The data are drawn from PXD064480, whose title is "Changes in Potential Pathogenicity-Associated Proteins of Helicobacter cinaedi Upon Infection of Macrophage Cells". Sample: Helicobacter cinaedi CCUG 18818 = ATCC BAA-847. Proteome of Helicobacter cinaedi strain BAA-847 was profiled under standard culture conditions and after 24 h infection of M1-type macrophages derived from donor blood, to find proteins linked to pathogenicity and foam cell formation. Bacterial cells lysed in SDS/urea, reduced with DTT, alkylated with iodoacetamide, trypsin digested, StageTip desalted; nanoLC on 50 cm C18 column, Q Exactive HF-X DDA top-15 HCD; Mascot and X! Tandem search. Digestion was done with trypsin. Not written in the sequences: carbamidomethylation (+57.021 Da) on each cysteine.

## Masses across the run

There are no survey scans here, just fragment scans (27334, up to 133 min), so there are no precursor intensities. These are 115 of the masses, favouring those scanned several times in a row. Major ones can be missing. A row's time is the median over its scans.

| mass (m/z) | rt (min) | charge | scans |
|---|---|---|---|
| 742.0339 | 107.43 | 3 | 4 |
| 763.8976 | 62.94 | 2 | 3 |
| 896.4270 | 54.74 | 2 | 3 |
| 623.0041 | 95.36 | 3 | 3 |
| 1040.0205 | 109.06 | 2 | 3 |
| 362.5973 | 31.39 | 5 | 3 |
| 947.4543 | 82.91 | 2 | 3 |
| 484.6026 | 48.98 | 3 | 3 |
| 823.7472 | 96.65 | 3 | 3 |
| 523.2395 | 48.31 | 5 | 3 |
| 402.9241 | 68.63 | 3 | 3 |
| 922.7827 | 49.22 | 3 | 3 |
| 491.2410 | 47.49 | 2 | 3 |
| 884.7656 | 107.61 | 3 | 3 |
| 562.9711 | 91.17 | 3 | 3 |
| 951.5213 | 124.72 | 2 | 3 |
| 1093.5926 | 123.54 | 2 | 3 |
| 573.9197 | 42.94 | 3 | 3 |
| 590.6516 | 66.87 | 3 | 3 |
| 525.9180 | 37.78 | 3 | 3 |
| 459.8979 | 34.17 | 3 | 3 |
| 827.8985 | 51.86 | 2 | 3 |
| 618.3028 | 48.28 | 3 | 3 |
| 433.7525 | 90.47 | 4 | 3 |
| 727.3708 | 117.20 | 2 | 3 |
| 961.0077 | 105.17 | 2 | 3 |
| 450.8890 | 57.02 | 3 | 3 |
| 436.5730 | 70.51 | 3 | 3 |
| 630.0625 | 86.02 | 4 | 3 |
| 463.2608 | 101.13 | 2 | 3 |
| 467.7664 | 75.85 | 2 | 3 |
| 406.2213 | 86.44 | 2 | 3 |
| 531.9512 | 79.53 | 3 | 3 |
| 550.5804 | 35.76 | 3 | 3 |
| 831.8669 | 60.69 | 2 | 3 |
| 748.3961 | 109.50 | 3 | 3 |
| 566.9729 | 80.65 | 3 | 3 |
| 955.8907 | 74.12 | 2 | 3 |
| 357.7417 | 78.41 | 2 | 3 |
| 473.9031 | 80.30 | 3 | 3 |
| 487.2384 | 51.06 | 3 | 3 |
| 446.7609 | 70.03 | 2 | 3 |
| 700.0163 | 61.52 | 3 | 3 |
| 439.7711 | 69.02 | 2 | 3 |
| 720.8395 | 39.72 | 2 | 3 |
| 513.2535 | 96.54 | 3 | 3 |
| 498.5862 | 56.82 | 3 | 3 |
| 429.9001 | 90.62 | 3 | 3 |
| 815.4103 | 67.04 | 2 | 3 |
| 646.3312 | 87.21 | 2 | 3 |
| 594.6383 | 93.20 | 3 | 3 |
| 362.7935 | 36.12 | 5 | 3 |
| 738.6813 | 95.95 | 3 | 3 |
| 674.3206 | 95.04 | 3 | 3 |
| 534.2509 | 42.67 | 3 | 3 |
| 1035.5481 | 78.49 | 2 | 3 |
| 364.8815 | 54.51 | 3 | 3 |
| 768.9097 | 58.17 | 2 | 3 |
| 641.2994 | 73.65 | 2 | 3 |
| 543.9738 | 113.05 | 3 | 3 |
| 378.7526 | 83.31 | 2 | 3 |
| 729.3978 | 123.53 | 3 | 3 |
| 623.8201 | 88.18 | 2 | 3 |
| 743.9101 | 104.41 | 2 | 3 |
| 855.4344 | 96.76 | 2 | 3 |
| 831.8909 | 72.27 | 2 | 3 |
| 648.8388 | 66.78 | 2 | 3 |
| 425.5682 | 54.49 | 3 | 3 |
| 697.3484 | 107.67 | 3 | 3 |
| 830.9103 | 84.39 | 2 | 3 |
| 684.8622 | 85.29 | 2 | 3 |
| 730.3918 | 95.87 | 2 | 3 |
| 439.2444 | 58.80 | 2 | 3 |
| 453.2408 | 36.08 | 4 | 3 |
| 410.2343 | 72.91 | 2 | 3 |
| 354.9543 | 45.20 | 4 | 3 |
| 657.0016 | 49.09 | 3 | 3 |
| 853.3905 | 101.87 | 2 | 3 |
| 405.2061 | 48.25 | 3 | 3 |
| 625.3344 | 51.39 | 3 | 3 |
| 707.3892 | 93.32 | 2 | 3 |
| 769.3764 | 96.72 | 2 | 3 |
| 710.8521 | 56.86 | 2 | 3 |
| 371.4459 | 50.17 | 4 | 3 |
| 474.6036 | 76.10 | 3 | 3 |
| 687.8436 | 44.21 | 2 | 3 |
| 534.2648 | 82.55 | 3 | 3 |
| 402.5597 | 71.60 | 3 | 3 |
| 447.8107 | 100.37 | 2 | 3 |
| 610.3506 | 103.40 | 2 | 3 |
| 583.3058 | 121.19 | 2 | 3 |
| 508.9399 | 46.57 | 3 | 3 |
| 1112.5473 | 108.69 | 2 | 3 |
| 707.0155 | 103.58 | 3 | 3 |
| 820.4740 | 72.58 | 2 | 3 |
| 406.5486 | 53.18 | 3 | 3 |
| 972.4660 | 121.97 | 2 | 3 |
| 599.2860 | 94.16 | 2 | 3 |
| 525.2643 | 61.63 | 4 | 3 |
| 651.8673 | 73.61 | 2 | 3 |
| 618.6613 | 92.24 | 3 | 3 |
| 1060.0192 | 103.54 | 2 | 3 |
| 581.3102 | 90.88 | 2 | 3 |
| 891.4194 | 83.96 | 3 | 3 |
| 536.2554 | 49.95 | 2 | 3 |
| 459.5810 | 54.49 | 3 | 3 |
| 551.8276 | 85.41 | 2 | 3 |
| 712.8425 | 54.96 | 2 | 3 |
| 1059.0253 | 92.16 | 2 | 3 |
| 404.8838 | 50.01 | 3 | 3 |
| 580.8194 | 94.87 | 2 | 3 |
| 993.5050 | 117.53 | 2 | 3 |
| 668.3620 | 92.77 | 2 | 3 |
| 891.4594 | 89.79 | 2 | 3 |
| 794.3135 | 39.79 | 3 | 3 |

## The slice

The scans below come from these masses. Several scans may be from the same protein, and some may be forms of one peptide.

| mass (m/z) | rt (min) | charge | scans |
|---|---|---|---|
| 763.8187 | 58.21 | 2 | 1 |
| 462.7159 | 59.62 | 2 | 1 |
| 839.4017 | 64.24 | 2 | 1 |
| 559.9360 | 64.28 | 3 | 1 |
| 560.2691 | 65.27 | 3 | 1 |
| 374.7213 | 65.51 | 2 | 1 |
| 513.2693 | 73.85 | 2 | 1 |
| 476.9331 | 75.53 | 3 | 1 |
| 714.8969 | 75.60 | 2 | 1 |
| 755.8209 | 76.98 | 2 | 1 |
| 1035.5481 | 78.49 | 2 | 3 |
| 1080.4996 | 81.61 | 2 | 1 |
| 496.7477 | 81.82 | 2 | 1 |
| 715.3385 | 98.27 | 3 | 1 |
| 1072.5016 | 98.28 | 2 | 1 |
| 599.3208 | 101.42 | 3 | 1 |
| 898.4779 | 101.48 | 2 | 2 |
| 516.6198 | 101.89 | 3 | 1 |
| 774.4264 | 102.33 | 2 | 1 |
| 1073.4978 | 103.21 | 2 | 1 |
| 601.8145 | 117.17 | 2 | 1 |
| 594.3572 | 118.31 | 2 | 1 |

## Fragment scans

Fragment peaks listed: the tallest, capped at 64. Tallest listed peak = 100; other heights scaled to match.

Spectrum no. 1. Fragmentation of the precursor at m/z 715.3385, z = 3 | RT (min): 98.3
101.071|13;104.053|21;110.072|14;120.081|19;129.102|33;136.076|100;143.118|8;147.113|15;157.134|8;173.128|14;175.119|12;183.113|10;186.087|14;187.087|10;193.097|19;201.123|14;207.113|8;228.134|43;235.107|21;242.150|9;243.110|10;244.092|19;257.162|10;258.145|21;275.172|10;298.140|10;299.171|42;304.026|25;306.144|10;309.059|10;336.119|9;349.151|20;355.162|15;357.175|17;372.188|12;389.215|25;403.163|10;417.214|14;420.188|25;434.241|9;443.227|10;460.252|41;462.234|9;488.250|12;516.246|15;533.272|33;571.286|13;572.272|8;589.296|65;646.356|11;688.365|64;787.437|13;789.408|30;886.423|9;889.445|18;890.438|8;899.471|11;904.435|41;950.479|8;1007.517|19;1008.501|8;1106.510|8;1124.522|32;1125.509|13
What it could be: {"INAYALQDMGYDTVEANQK": "99%"}
Matched peaks: 101.071 imm(Q), 104.053 imm(M), 129.102 y1-H2O, 136.076 imm(Y), 147.113 y1, 173.128 int(TV-CO), 183.113 int(TV-H2O), 186.087 int(NA), 201.123 int(TV), 207.113 int(AY-CO), 228.134 b2, 235.107 int(AY), 242.150 int(LQ), 243.110 int(NQ), 244.092 int(QD), 257.162 y2-H2O, 258.145 y2-NH3, 275.172 y2, 299.171 b3, 306.144 int(AYA), 336.119 int(GYD), 349.151 int(NAY), 357.175 int(LQD), 372.188 y3-NH3, 389.215 y3, 420.188 int(NAYA), 434.241 a4, 443.227 y4-NH3, 460.252 y4, 462.234 b4, 516.246 b5-NH3, 533.272 b5, 571.286 y5-H2O, 572.272 y5-NH3, 589.296 y5, 646.356 b6, 688.365 y6, 789.408 y7, 886.423 y8-H2O, 889.445 b8, 904.435 y8, 1106.510 y10-H2O, 1124.522 y10

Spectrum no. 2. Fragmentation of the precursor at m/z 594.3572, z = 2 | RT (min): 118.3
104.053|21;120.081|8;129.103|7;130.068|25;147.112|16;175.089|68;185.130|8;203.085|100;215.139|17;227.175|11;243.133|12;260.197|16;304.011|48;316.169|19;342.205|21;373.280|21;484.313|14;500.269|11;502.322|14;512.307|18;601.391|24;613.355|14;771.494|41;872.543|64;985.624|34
What it could be: {"MALTGIVELLK": "99%"}
Matched peaks: 104.053 imm(M), 129.103 y1-H2O, 147.112 y1, 175.089 a2, 185.130 int(AL), 203.085 b2, 215.139 int(LT), 227.175 int(LL), 243.133 int(EL), 260.197 y2, 316.169 b3, 373.280 y3, 484.313 y4-H2O, 502.322 y4, 601.391 y5, 771.494 y7, 872.543 y8, 985.624 y9

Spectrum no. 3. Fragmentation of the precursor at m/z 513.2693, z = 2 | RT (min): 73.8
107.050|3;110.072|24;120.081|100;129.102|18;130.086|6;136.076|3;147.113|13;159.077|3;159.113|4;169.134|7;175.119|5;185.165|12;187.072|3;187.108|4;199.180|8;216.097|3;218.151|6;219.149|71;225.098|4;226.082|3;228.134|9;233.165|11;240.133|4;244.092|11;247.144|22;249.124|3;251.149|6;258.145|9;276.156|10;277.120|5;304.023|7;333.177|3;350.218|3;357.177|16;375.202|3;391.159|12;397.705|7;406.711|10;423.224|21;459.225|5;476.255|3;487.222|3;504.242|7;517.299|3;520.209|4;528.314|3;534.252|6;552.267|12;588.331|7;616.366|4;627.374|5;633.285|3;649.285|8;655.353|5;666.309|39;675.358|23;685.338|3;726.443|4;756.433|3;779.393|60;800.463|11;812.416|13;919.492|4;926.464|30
What it could be: {"VFINEFEK": "99%"}
Matched peaks: 120.081 imm(F), 129.102 y1-H2O, 130.086 y1-NH3, 147.113 y1, 216.097 int(NE-CO), 219.149 a2, 226.082 int(NE-H2O), 228.134 int(IN), 244.092 int(NE), 247.144 b2, 249.124 int(EF-CO), 258.145 y2-H2O, 276.156 y2, 277.120 int(EF), 357.177 int(INE), 375.202 int(FIN), 391.159 int(NEF), 423.224 y3, 504.242 int(FINE), 534.252 y4-H2O, 552.267 y4, 649.285 y5-NH3, 666.309 y5, 779.393 y6, 926.464 y7

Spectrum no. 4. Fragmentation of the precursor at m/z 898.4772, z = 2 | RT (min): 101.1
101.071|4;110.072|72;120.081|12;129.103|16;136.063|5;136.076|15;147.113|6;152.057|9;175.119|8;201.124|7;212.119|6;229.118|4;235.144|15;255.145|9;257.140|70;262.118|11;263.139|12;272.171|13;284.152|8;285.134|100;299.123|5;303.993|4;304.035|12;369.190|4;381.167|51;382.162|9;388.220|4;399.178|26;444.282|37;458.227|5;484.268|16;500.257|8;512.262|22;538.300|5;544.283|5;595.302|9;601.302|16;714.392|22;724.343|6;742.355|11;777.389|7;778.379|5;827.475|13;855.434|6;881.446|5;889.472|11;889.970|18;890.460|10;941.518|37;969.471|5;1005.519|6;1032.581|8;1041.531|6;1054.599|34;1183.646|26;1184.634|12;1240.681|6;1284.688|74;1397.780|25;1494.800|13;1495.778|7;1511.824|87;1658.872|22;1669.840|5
What it could be: {"HFNITEINLLTNNPR": "99%"}
Matched peaks: 110.072 imm(H), 120.081 imm(F), 175.119 y1, 255.145 y2-NH3, 257.140 a2, 262.118 int(FN), 272.171 y2, 285.134 b2, 369.190 y3-NH3, 381.167 b3-H2O, 399.178 b3, 458.227 int(NITE), 484.268 a4, 500.257 y4, 512.262 b4, 595.302 b5-H2O, 601.302 y5, 714.392 y6, 724.343 b6-H2O, 742.355 b6, 827.475 y7, 855.434 b7, 889.472 prec-H2O 2+, 889.970 prec-NH3 2+, 941.518 y8, 969.471 b8, 1054.599 y9, 1183.646 y10, 1284.688 y11, 1397.780 y12, 1494.800 y13-NH3, 1511.824 y13, 1658.872 y14

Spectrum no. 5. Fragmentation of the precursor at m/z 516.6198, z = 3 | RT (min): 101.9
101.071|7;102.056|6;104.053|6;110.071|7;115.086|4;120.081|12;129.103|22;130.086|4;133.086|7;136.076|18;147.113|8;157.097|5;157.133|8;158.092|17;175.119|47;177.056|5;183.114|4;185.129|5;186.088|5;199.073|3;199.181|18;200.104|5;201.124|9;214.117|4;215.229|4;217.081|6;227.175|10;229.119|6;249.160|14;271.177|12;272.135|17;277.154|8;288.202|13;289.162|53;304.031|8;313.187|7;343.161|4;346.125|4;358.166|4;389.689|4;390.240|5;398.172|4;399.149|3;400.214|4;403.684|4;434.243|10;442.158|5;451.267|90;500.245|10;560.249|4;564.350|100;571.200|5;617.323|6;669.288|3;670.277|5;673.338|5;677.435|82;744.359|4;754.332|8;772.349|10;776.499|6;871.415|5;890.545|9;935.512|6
What it could be: {"IAQSEEGGVLIYLR": "99%"}
Matched peaks: 101.071 imm(Q), 102.056 imm(E), 129.103 int(GV-CO), 136.076 imm(Y), 157.097 int(GV), 157.133 a2, 158.092 y1-NH3, 175.119 y1, 185.129 b2, 199.073 int(SE-H2O), 199.181 int(LI-CO), 200.104 int(AQ), 214.117 int(GGV), 217.081 int(SE), 227.175 int(LI), 249.160 int(IY-CO), 271.177 y2-NH3, 277.154 int(IY), 288.202 y2, 313.187 b3, 343.161 int(EGGV), 346.125 int(SEE), 390.240 int(LIY), 434.243 y3-NH3, 451.267 y3, 564.350 y4, 677.435 y5, 754.332 b8-H2O, 772.349 b8, 776.499 y6, 871.415 b9, 890.545 y8

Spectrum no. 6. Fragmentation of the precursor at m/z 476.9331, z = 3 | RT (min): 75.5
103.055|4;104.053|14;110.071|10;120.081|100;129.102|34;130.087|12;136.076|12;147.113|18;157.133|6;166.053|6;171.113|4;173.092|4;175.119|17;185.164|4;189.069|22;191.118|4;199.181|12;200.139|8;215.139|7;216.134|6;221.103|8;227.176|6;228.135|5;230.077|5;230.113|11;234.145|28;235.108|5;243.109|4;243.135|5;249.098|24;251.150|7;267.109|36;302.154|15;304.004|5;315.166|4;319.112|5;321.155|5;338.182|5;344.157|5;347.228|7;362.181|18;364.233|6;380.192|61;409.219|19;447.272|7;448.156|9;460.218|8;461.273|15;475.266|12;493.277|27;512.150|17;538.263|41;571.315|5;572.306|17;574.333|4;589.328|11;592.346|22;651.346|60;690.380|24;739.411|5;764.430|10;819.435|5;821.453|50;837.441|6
What it could be: {"EHLIVFTQNLSK": "99%"}
Matched peaks: 110.071 imm(H), 120.081 imm(F), 129.102 y1-H2O, 130.087 y1-NH3, 147.113 y1, 199.181 int(LI-CO), 200.139 int(NL-CO), 216.134 y2-H2O, 227.176 int(LI), 228.135 int(NL), 230.113 int(TQ), 234.145 y2, 243.109 int(QN), 249.098 b2-H2O, 251.150 int(HL), 267.109 b2, 315.166 int(NLS), 344.157 int(TQN), 347.228 y3, 362.181 b3-H2O, 364.233 int(HLI), 380.192 b3, 461.273 y4, 475.266 b4-H2O, 493.277 b4, 571.315 y5-H2O, 572.306 y5-NH3, 574.333 b5-H2O, 589.328 y5, 592.346 b5, 690.380 y6, 739.411 b6, 819.435 y7-H2O, 837.441 y7

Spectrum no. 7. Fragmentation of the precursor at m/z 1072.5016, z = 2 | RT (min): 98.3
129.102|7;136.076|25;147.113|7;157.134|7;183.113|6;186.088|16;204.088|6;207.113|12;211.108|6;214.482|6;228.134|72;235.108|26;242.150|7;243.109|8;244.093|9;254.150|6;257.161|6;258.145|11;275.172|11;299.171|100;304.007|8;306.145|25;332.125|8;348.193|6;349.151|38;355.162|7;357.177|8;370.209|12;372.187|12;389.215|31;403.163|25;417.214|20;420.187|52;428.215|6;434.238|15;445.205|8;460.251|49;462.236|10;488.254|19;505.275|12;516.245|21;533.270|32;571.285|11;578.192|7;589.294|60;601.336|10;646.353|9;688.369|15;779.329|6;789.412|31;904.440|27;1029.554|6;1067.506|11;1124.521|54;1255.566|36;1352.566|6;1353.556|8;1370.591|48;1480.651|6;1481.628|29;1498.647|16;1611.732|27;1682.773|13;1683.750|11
The same neutral mass as scan 1, at another charge and at about the same time. Recurring here: scan 1's y2, y3, y4, y5, y6, y7, y8 and y10.
What it could be: {"INAYALQDMGYDTVEANQK": "99%"}
Matched peaks: 129.102 y1-H2O, 136.076 imm(Y), 147.113 y1, 186.088 int(NA), 207.113 int(AY-CO), 211.108 b2-NH3, 228.134 b2, 235.108 int(AY), 242.150 int(LQ), 243.109 int(NQ), 244.093 int(QD), 257.161 y2-H2O, 258.145 y2-NH3, 275.172 y2, 299.171 b3, 306.145 int(AYA), 348.193 int(YAL), 349.151 int(NAY), 357.177 int(LQD), 372.187 y3-NH3, 389.215 y3, 420.187 int(NAYA), 428.215 int(ALQD), 434.238 a4, 445.205 b4-NH3, 460.251 y4, 462.236 b4, 505.275 a5, 516.245 b5-NH3, 533.270 b5, 571.285 y5-H2O, 589.294 y5, 646.353 b6, 688.369 y6, 789.412 y7, 904.440 y8, 1067.506 y9, 1124.521 y10, 1255.566 y11, 1352.566 y12-H2O, 1353.556 y12-NH3, 1370.591 y12, 1480.651 y13-H2O, 1481.628 y13-NH3, 1498.647 y13, 1611.732 y14, 1682.773 y15

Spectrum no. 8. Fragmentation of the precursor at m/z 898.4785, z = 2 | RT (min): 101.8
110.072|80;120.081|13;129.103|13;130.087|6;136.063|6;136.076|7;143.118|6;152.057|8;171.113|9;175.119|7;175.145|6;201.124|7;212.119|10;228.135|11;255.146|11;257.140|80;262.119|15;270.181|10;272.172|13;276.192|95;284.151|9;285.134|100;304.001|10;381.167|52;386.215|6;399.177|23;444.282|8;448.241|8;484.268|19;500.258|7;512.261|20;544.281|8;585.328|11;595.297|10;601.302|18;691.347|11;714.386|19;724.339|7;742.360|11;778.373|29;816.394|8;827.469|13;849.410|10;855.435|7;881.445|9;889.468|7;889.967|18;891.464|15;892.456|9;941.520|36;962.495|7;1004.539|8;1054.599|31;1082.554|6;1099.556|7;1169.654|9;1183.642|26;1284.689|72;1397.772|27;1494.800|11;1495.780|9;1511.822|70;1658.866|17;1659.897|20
Same precursor as scan 4. Shared peaks include scan 4's y6, y7, y8, y9, y10, y11, y12 and y13.
What it could be: {"HFNITEINLLTNNPR": "99%"}
Matched peaks: 110.072 imm(H), 120.081 imm(F), 175.119 y1, 228.135 int(NI), 255.146 y2-NH3, 257.140 a2, 262.119 int(FN), 272.172 y2, 285.134 b2, 381.167 b3-H2O, 386.215 y3, 399.177 b3, 484.268 a4, 500.258 y4, 512.261 b4, 595.297 b5-H2O, 601.302 y5, 714.386 y6, 724.339 b6-H2O, 827.469 y7, 855.435 b7, 889.468 prec-H2O 2+, 889.967 prec-NH3 2+, 941.520 y8, 1054.599 y9, 1082.554 b9, 1183.642 y10, 1284.689 y11, 1397.772 y12, 1494.800 y13-NH3, 1511.822 y13

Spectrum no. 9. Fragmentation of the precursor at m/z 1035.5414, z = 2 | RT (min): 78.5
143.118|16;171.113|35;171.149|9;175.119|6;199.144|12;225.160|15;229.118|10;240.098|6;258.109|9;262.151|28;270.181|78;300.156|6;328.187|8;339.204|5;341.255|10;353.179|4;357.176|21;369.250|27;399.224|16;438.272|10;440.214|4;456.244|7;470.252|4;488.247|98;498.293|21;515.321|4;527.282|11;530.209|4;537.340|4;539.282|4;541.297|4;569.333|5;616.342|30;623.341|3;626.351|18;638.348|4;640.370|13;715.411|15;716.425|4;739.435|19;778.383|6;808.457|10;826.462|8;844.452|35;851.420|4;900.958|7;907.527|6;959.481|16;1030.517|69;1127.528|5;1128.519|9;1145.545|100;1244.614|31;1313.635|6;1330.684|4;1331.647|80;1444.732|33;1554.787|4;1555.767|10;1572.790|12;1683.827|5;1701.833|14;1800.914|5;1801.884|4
What it could be: no confident match

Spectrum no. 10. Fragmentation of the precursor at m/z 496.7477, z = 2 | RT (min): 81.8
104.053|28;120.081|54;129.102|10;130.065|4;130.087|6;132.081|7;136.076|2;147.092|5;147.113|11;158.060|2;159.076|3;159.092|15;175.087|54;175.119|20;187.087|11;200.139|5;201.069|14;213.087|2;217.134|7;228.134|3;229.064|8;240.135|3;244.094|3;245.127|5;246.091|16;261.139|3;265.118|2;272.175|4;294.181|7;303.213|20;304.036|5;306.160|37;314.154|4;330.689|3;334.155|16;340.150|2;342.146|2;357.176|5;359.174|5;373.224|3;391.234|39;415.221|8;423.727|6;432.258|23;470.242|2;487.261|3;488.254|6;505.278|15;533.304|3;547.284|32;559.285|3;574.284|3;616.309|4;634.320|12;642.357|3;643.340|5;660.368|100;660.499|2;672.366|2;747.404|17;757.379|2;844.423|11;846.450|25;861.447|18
What it could be: {"MNLENPFK": "99%"}
Matched peaks: 104.053 imm(M), 120.081 imm(F), 129.102 y1-H2O, 130.087 y1-NH3, 147.113 y1, 229.064 b2-NH3, 246.091 b2, 294.181 y2, 342.146 b3-NH3, 357.176 int(NLE), 359.174 b3, 373.224 y3-H2O, 391.234 y3, 488.254 y4-NH3, 505.278 y4, 616.309 y5-H2O, 634.320 y5, 747.404 y6, 844.423 y7-NH3, 861.447 y7

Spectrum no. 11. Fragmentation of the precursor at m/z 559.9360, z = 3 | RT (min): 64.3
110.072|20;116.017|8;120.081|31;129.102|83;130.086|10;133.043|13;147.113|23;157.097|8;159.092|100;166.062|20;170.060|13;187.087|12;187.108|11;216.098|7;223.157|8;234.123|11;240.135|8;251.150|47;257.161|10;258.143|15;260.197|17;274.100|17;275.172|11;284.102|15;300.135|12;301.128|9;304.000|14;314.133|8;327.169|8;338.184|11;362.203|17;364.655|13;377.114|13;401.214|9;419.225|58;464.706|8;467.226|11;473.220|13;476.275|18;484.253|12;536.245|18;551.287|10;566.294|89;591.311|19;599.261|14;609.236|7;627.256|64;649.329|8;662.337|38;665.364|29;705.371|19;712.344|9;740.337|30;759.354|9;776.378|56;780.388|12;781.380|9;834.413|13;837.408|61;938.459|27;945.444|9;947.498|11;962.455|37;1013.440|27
What it could be: {"IHSECLTGDVFGSQK": "99%"}
Matched peaks: 110.072 imm(H), 120.081 imm(F), 129.102 y1-H2O, 130.086 y1-NH3, 133.043 imm(C(cam)), 147.113 y1, 216.098 int(SQ), 223.157 a2, 251.150 b2, 257.161 y2-H2O, 258.143 y2-NH3, 275.172 y2, 314.133 b5 2+, 338.184 b3, 362.203 y3, 377.114 int(SEC), 401.214 y4-H2O, 419.225 y4, 467.226 b4, 566.294 y5, 599.261 a5, 627.256 b5, 665.364 y6, 712.344 a6, 740.337 b6, 780.388 y7, 837.408 y8, 938.459 y9, 1013.440 b9

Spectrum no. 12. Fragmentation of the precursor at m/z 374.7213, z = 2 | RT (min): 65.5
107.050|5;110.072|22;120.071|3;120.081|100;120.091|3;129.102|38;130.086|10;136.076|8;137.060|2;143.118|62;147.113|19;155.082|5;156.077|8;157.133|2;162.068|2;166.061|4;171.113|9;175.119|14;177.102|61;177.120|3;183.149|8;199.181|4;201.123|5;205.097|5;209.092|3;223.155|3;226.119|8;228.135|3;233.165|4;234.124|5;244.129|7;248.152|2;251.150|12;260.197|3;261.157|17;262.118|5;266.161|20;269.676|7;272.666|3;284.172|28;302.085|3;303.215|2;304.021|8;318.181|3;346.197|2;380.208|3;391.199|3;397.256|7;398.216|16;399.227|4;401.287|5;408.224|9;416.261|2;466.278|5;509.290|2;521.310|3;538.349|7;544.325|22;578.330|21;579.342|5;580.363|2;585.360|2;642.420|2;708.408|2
What it could be: {"GIGLFNK": "99%"}
Matched peaks: 120.081 imm(F), 129.102 y1-H2O, 130.086 y1-NH3, 143.118 a2, 147.113 y1, 171.113 b2, 228.135 b3, 244.129 y2-NH3, 261.157 y2, 318.181 int(GLF), 391.199 y3-NH3, 408.224 y3, 521.310 y4, 578.330 y5

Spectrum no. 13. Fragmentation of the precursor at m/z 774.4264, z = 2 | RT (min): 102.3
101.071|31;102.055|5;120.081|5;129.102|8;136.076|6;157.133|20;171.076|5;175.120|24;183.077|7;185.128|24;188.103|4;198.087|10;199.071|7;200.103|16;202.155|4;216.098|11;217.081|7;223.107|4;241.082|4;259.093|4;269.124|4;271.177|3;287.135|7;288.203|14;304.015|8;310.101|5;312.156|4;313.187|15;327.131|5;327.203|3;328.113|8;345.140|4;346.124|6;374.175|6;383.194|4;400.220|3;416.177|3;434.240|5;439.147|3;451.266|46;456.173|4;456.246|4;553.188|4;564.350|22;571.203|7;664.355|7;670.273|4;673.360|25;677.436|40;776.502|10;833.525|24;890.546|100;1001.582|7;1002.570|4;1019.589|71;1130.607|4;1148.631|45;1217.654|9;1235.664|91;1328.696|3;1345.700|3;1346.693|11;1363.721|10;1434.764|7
Same neutral mass as scan 5, at another charge and at about the same time. The peaks in common include scan 5's b3, y1, y2, y3, y4, y5, y6 and y8.
What it could be: {"IAQSEEGGVLIYLR": "99%"}
Matched peaks: 101.071 imm(Q), 102.055 imm(E), 136.076 imm(Y), 157.133 a2, 175.120 y1, 185.128 b2, 188.103 int(QS-CO), 198.087 int(QS-H2O), 199.071 int(SE-H2O), 200.103 int(AQ), 216.098 int(QS), 217.081 int(SE), 241.082 int(EE-H2O), 259.093 int(EE), 269.124 int(AQS-H2O), 271.177 y2-NH3, 287.135 int(AQS), 288.203 y2, 313.187 b3, 327.131 int(QSE-H2O), 327.203 int(GGVL), 328.113 int(SEE-H2O), 345.140 int(QSE), 346.124 int(SEE), 383.194 b4-NH3, 400.220 b4, 416.177 int(AQSE), 434.240 y3-NH3, 451.266 y3, 564.350 y4, 673.360 y12-H2O 2+, 677.436 y5, 776.502 y6, 833.525 y7, 890.546 y8, 1001.582 y9-H2O, 1002.570 y9-NH3, 1019.589 y9, 1148.631 y10, 1217.654 y11-H2O, 1235.664 y11, 1345.700 y12-H2O, 1346.693 y12-NH3, 1363.721 y12, 1434.764 y13

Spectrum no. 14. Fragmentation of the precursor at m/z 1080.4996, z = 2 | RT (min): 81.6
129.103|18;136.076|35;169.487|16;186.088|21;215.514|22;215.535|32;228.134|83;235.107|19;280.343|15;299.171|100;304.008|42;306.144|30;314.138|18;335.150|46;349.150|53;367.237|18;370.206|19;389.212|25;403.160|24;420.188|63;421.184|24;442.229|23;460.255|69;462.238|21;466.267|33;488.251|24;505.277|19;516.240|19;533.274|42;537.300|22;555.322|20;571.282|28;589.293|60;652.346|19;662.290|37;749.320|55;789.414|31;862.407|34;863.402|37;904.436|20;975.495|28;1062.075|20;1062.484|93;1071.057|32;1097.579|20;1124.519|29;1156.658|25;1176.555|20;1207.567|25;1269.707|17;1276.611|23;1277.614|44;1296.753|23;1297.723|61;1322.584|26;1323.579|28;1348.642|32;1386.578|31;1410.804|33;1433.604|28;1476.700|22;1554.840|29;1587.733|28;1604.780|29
Against scan 1, this peptide measures about 15.99 Da heavier. Recurring here: that scan's b4, b5, y3, y4, y5, y7, y8 and y10.
What it could be: {"INAYALQDM[Oxidation]GYDTVEANQK": "99%"}
Matched peaks: 129.103 y1-H2O, 136.076 imm(Y), 228.134 b2, 299.171 b3, 306.144 int(AYA), 349.150 int(NAY), 389.212 y3, 420.188 int(NAYA), 460.255 y4, 462.238 b4, 505.277 a5, 516.240 b5-NH3, 533.274 b5, 571.282 y5-H2O, 589.293 y5, 749.320 y13-NH3 2+, 789.414 y7, 904.436 y8, 1124.519 y10, 1322.584 y12-CH4SO, 1323.579 y12-CH4SO isotope, 1386.578 y12

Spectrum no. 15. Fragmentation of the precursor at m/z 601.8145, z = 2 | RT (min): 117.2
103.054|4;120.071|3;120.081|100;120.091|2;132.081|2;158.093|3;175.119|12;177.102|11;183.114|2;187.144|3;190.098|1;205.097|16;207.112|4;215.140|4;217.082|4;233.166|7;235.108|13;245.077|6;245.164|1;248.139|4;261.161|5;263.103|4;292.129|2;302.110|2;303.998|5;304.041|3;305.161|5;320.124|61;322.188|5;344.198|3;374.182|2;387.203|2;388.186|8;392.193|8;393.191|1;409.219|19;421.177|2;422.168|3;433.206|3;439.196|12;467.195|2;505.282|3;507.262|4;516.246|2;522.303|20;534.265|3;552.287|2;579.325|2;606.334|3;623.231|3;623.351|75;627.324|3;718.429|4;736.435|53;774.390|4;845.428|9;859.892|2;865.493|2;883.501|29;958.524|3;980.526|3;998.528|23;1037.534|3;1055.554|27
What it could be: {"FGDFLTISFR": "99%"}
Matched peaks: 120.081 imm(F), 158.093 y1-NH3, 175.119 y1, 177.102 a2, 187.144 int(LT-CO), 205.097 b2, 207.112 int(SF-CO), 215.140 int(LT), 233.166 int(FL-CO), 235.108 int(SF), 261.161 int(FL), 263.103 int(DF), 292.129 a3, 302.110 b3-H2O, 305.161 y2-NH3, 320.124 b3, 322.188 y2, 392.193 y3-NH3, 409.219 y3, 433.206 int(GDFL), 439.196 a4, 467.195 b4, 505.282 y4-NH3, 522.303 y4, 623.351 y5, 718.429 y6-H2O, 736.435 y6, 865.493 y7-H2O, 883.501 y7, 980.526 y8-H2O, 998.528 y8, 1037.534 y9-H2O, 1055.554 y9

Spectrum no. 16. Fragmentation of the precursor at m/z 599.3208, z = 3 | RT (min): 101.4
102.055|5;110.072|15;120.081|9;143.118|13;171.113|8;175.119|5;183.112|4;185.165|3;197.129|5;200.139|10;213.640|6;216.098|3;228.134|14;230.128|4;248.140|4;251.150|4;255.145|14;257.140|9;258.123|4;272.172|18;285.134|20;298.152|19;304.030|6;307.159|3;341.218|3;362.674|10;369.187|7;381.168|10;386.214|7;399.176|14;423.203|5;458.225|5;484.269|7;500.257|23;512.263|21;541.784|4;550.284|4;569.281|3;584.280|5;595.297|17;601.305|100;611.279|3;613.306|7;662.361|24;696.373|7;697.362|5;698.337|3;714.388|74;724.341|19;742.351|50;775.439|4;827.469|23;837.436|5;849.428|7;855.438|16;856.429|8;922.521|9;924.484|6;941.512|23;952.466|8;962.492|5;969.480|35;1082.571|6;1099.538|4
Same neutral mass as scan 4, at another charge and at about the same time. The peaks in common include scan 4's b8, y1, y2, y4, y5, y6, y7 and y8.
What it could be: {"HFNITEINLLTNNPR": "99%"}
Matched peaks: 102.055 imm(E), 110.072 imm(H), 120.081 imm(F), 175.119 y1, 200.139 int(NI-CO), 216.098 int(TN), 228.134 int(NI), 255.145 y2-NH3, 257.140 a2, 272.172 y2, 285.134 b2, 298.152 b5-H2O 2+, 307.159 b5 2+, 341.218 int(INL), 362.674 b6-H2O 2+, 369.187 y3-NH3, 381.168 b3-H2O, 386.214 y3, 399.176 b3, 458.225 int(NITE), 484.269 a4, 500.257 y4, 512.263 b4, 541.784 b9 2+, 584.280 y5-NH3, 595.297 b5-H2O, 601.305 y5, 613.306 b5, 696.373 y6-H2O, 697.362 y6-NH3, 714.388 y6, 724.341 b6-H2O, 742.351 b6, 827.469 y7, 855.438 b7, 924.484 y8-NH3, 941.512 y8, 969.480 b8, 1082.571 b9

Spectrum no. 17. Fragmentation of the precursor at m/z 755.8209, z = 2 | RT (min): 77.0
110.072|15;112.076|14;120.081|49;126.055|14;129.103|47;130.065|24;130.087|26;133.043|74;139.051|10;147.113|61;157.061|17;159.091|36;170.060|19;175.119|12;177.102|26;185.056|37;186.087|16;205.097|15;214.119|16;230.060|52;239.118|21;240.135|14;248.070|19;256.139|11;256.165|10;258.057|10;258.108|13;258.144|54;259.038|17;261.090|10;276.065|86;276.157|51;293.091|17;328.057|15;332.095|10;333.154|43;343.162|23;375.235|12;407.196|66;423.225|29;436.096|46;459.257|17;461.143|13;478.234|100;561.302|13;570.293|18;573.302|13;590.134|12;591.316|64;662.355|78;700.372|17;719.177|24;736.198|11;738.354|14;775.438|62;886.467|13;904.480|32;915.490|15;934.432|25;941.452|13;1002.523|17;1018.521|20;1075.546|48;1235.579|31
What it could be: {"CDCGNELALAMEK": "99%"}
Matched peaks: 129.103 y1-H2O, 130.087 y1-NH3, 133.043 a1, 147.113 y1, 248.070 a2, 256.165 int(ALA), 258.057 b2-H2O, 258.144 y2-H2O, 261.090 int(ME), 276.065 b2, 276.157 y2, 407.196 y3, 436.096 b3, 461.143 int(CGNE), 478.234 y4, 573.302 y5-H2O, 590.134 b5-NH3, 591.316 y5, 662.355 y6, 719.177 b6-NH3, 736.198 b6, 775.438 y7, 886.467 y8-H2O, 904.480 y8, 1018.521 y9, 1075.546 y10, 1235.579 y11

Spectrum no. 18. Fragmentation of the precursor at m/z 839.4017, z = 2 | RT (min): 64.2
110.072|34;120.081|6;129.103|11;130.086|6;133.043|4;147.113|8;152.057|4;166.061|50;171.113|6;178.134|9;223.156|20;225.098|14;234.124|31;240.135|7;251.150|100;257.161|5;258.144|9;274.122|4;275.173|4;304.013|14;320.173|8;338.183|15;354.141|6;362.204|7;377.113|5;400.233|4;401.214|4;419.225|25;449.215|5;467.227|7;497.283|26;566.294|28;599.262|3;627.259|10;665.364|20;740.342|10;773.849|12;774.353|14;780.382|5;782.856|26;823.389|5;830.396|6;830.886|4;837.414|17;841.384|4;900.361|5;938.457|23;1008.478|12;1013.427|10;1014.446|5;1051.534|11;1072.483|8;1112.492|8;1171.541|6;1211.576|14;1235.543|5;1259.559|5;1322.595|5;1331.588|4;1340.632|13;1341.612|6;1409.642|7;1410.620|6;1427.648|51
Same neutral mass as scan 11, at another charge and at about the same time. Recurring here: that scan's y2, y3, y4, y5, y6, y7, y8 and y9.
What it could be: {"IHSECLTGDVFGSQK": "99%"}
Matched peaks: 110.072 imm(H), 120.081 imm(F), 129.103 y1-H2O, 130.086 y1-NH3, 133.043 imm(C(cam)), 147.113 y1, 223.156 a2, 225.098 int(HS), 251.150 b2, 257.161 y2-H2O, 258.144 y2-NH3, 274.122 int(CL), 275.173 y2, 320.173 b3-H2O, 338.183 b3, 354.141 int(HSE), 362.204 y3, 377.113 int(SEC), 401.214 y4-H2O, 419.225 y4, 449.215 b4-H2O, 467.227 b4, 566.294 y5, 599.262 a5, 627.259 b5, 665.364 y6, 740.342 b6, 773.849 y14-H2O 2+, 774.353 y14-NH3 2+, 780.382 y7, 782.856 y14 2+, 823.389 b7-H2O, 830.396 prec-H2O 2+, 830.886 prec-NH3 2+, 837.414 y8, 841.384 b7, 938.457 y9, 1013.427 b9, 1051.534 y10, 1112.492 b10, 1211.576 y11, 1259.559 b11, 1322.595 y12-H2O, 1340.632 y12, 1409.642 y13-H2O, 1410.620 y13-NH3, 1427.648 y13

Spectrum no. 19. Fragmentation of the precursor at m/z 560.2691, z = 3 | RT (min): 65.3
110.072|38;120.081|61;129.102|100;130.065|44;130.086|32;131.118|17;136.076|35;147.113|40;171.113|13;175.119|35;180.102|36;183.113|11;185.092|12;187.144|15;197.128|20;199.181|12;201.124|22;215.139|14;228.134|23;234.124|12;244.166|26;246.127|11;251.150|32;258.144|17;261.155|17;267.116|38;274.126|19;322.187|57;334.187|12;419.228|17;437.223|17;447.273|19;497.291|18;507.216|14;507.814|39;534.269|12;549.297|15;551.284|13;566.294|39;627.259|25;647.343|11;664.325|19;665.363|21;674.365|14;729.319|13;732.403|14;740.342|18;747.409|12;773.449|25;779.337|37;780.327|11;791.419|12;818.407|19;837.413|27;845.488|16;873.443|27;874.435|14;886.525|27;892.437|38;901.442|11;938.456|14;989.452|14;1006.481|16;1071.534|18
What it could be: {"IHSECLTGDVFGSQK as its M+1 isotope": "99%"}
Matched peaks: 110.072 imm(H), 120.081 imm(F), 129.102 y1-H2O, 130.086 y1-NH3, 147.113 y1, 251.150 b2, 258.144 y2-NH3, 419.228 y4, 507.216 b9 2+, 566.294 y5, 627.259 b5, 647.343 y6-H2O, 665.363 y6, 740.342 b6, 837.413 y8, 938.456 y9

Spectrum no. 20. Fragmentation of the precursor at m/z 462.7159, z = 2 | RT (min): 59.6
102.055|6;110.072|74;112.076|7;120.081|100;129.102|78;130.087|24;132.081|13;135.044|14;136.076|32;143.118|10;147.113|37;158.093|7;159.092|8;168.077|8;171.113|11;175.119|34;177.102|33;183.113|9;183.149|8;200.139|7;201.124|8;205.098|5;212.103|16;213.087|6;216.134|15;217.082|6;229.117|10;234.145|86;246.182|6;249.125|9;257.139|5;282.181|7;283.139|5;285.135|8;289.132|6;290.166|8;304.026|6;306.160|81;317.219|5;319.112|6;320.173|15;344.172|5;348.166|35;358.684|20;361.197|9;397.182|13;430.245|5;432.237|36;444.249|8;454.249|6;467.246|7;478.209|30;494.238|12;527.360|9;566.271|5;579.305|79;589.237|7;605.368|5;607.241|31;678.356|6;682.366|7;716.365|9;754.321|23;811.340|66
What it could be: {"LGFEGDMR": "99%"}
Matched peaks: 102.055 imm(E), 120.081 imm(F), 143.118 a2, 158.093 y1-NH3, 171.113 b2, 175.119 y1, 289.132 y2-NH3, 306.160 y2, 478.209 y4, 589.237 y5-H2O, 754.321 y6, 811.340 y7

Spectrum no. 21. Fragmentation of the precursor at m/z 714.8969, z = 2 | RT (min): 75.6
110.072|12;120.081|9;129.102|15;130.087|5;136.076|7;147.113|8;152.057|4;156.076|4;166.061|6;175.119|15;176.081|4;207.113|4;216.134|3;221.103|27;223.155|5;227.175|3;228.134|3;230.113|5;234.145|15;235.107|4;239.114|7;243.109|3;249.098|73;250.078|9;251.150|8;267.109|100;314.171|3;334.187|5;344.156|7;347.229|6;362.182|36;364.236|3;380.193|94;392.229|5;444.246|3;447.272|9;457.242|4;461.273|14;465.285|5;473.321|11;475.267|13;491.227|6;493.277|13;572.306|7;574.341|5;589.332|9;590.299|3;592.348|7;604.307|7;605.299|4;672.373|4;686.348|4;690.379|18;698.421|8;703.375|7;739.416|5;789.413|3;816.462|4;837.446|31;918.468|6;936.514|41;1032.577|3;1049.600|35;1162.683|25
The same neutral mass as scan 6, at another charge and at about the same time. Shared peaks include that scan's b6, y1, y2, y3, y4, y5, y6 and y7.
What it could be: {"EHLIVFTQNLSK": "99%"}
Matched peaks: 110.072 imm(H), 120.081 imm(F), 129.102 y1-H2O, 130.087 y1-NH3, 147.113 y1, 216.134 y2-H2O, 223.155 int(HL-CO), 227.175 int(LI), 228.134 int(NL), 230.113 int(TQ), 234.145 y2, 239.114 a2, 243.109 int(QN), 249.098 b2-H2O, 251.150 int(HL), 267.109 b2, 344.156 int(TQN), 347.229 y3, 362.182 b3-H2O, 364.236 int(HLI), 380.193 b3, 444.246 y4-NH3, 457.242 int(TQNL), 461.273 y4, 465.285 a4, 475.267 b4-H2O, 491.227 int(FTQN), 493.277 b4, 572.306 y5-NH3, 589.332 y5, 592.348 b5, 672.373 y6-H2O, 690.379 y6, 739.416 b6, 837.446 y7, 936.514 y8, 1032.577 y9-NH3, 1049.600 y9, 1162.683 y10

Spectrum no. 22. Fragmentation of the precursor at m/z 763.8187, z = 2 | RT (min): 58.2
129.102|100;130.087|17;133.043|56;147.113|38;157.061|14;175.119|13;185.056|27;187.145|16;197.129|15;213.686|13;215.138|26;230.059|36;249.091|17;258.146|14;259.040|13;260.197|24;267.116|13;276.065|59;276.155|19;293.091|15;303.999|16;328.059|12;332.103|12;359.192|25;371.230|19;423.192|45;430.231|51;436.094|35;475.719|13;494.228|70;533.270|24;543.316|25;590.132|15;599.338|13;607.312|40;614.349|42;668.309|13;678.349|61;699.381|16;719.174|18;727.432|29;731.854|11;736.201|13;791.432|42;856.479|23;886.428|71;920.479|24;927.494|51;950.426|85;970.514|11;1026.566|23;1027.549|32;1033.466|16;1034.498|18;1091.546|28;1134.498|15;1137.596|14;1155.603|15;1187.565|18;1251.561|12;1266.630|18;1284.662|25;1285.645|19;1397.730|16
Relative to scan 17, this peptide measures about 16.00 Da heavier. The peaks in common include that scan's b2, b3, b6, y1 and y2. Moved by the same mass: scan 17's y3 to 423.192, y4 to 494.228, y5 to 607.312, y6 to 678.349, y7 to 791.432.
What it could be: {"CDCGNELALAM[Oxidation]EK": "99%"}
Matched peaks: 129.102 y1-H2O, 130.087 y1-NH3, 133.043 a1, 147.113 y1, 258.146 y2-H2O, 276.065 b2, 276.155 y2, 332.103 int(CGN), 359.192 y3-CH4SO, 423.192 y3, 430.231 y4-CH4SO, 436.094 b3, 494.228 y4, 543.316 y5-CH4SO, 590.132 b5-NH3, 607.312 y5, 614.349 y6-CH4SO, 678.349 y6, 719.174 b6-NH3, 727.432 y7-CH4SO, 736.201 b6, 791.432 y7, 856.479 y8-CH4SO, 920.479 y8, 1027.549 y10-CH4SO, 1091.546 y10, 1251.561 y11

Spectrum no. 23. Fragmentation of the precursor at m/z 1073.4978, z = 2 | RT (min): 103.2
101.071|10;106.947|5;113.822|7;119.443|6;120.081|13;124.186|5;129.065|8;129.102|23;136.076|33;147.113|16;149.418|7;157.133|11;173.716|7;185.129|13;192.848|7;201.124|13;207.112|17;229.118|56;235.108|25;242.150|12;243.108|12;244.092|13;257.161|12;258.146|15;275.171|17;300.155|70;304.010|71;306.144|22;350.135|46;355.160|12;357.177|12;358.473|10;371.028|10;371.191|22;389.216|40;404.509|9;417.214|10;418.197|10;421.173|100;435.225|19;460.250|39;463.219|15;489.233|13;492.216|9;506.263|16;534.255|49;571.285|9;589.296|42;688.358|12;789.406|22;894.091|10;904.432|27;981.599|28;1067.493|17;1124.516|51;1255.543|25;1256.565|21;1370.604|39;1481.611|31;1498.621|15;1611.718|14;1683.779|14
What it could be: {"IN[Deamidated]AYALQDMGYDTVEANQK as its M+1 isotope": "90%"}
Matched peaks: 101.071 imm(Q), 129.102 y1-H2O, 136.076 imm(Y), 147.113 y1, 157.133 int(AL-CO), 185.129 int(AL), 201.124 a2, 207.112 int(AY-CO), 229.118 b2, 235.108 int(AY), 242.150 int(LQ), 243.108 int(NQ), 244.092 int(QD), 257.161 y2-H2O, 258.146 y2-NH3, 275.171 y2, 300.155 b3, 306.144 int(AYA), 350.135 int(N[Deamidated]AY), 357.177 int(LQD), 389.216 y3, 421.173 int(N[Deamidated]AYA), 435.225 a4, 460.250 y4, 463.219 b4, 506.263 a5, 534.255 b5, 571.285 y5-H2O, 589.296 y5, 688.358 y6, 789.406 y7, 904.432 y8, 1067.493 y9, 1124.516 y10, 1255.543 y11, 1370.604 y12, 1481.611 y13-NH3, 1498.621 y13, 1611.718 y14

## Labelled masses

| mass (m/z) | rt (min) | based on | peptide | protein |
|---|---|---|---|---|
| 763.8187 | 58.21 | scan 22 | CDCGNELALAM[Oxidation]EK | ribA |
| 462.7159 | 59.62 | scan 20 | LGFEGDMR | ribA |
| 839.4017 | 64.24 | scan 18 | IHSECLTGDVFGSQK | ribA |
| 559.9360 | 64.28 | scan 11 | IHSECLTGDVFGSQK | ribA |
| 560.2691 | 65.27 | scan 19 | IHSECLTGDVFGSQK as its M+1 isotope | ribA |
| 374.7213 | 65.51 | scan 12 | GIGLFNK | ribA |
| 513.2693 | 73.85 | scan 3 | VFINEFEK | Uncharacterized protein (A0AAI8MPJ4) |
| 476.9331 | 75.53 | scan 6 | EHLIVFTQNLSK | ribA |
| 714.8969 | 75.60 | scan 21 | EHLIVFTQNLSK | ribA |
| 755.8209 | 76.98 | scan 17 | CDCGNELALAMEK | ribA |
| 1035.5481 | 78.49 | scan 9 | unknown | - |
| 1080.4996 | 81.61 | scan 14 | INAYALQDM[Oxidation]GYDTVEANQK | ribA |
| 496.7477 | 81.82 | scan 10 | MNLENPFK | Uncharacterized protein (A0AAI8MPJ4) |
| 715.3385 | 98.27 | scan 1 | INAYALQDMGYDTVEANQK | ribA |
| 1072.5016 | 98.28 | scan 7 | INAYALQDMGYDTVEANQK | ribA |
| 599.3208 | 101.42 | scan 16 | HFNITEINLLTNNPR | ribA |
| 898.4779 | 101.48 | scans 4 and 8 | HFNITEINLLTNNPR | ribA |
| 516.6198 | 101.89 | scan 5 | IAQSEEGGVLIYLR | ribA |
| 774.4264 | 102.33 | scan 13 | IAQSEEGGVLIYLR | ribA |
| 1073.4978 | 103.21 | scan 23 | IN[Deamidated]AYALQDMGYDTVEANQK as its M+1 isotope | ribA |
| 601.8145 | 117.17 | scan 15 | FGDFLTISFR | ribA |
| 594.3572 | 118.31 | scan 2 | MALTGIVELLK | Uncharacterized protein (A0AAI8MPJ4) |

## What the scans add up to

- Scans 1, 4, 5, 6, 7, 8, 11, 12, 13, 14, 15, 16, 17, 18, 19, 20, 21, 22 and 23: 9 peptides of GTP cyclohydrolase-2 (ribA, A0AAI8QH41). These scans cover residues 16-25, 35-46, 52-93, 98-131 and 142-156 of its 195 residues.
- Scans 2, 3 and 10: 3 peptides of Uncharacterized protein (HCBAA847_1874, A0AAI8MPJ4). These scans cover residues 1-11, 74-81 and 86-93 of its 93 residues.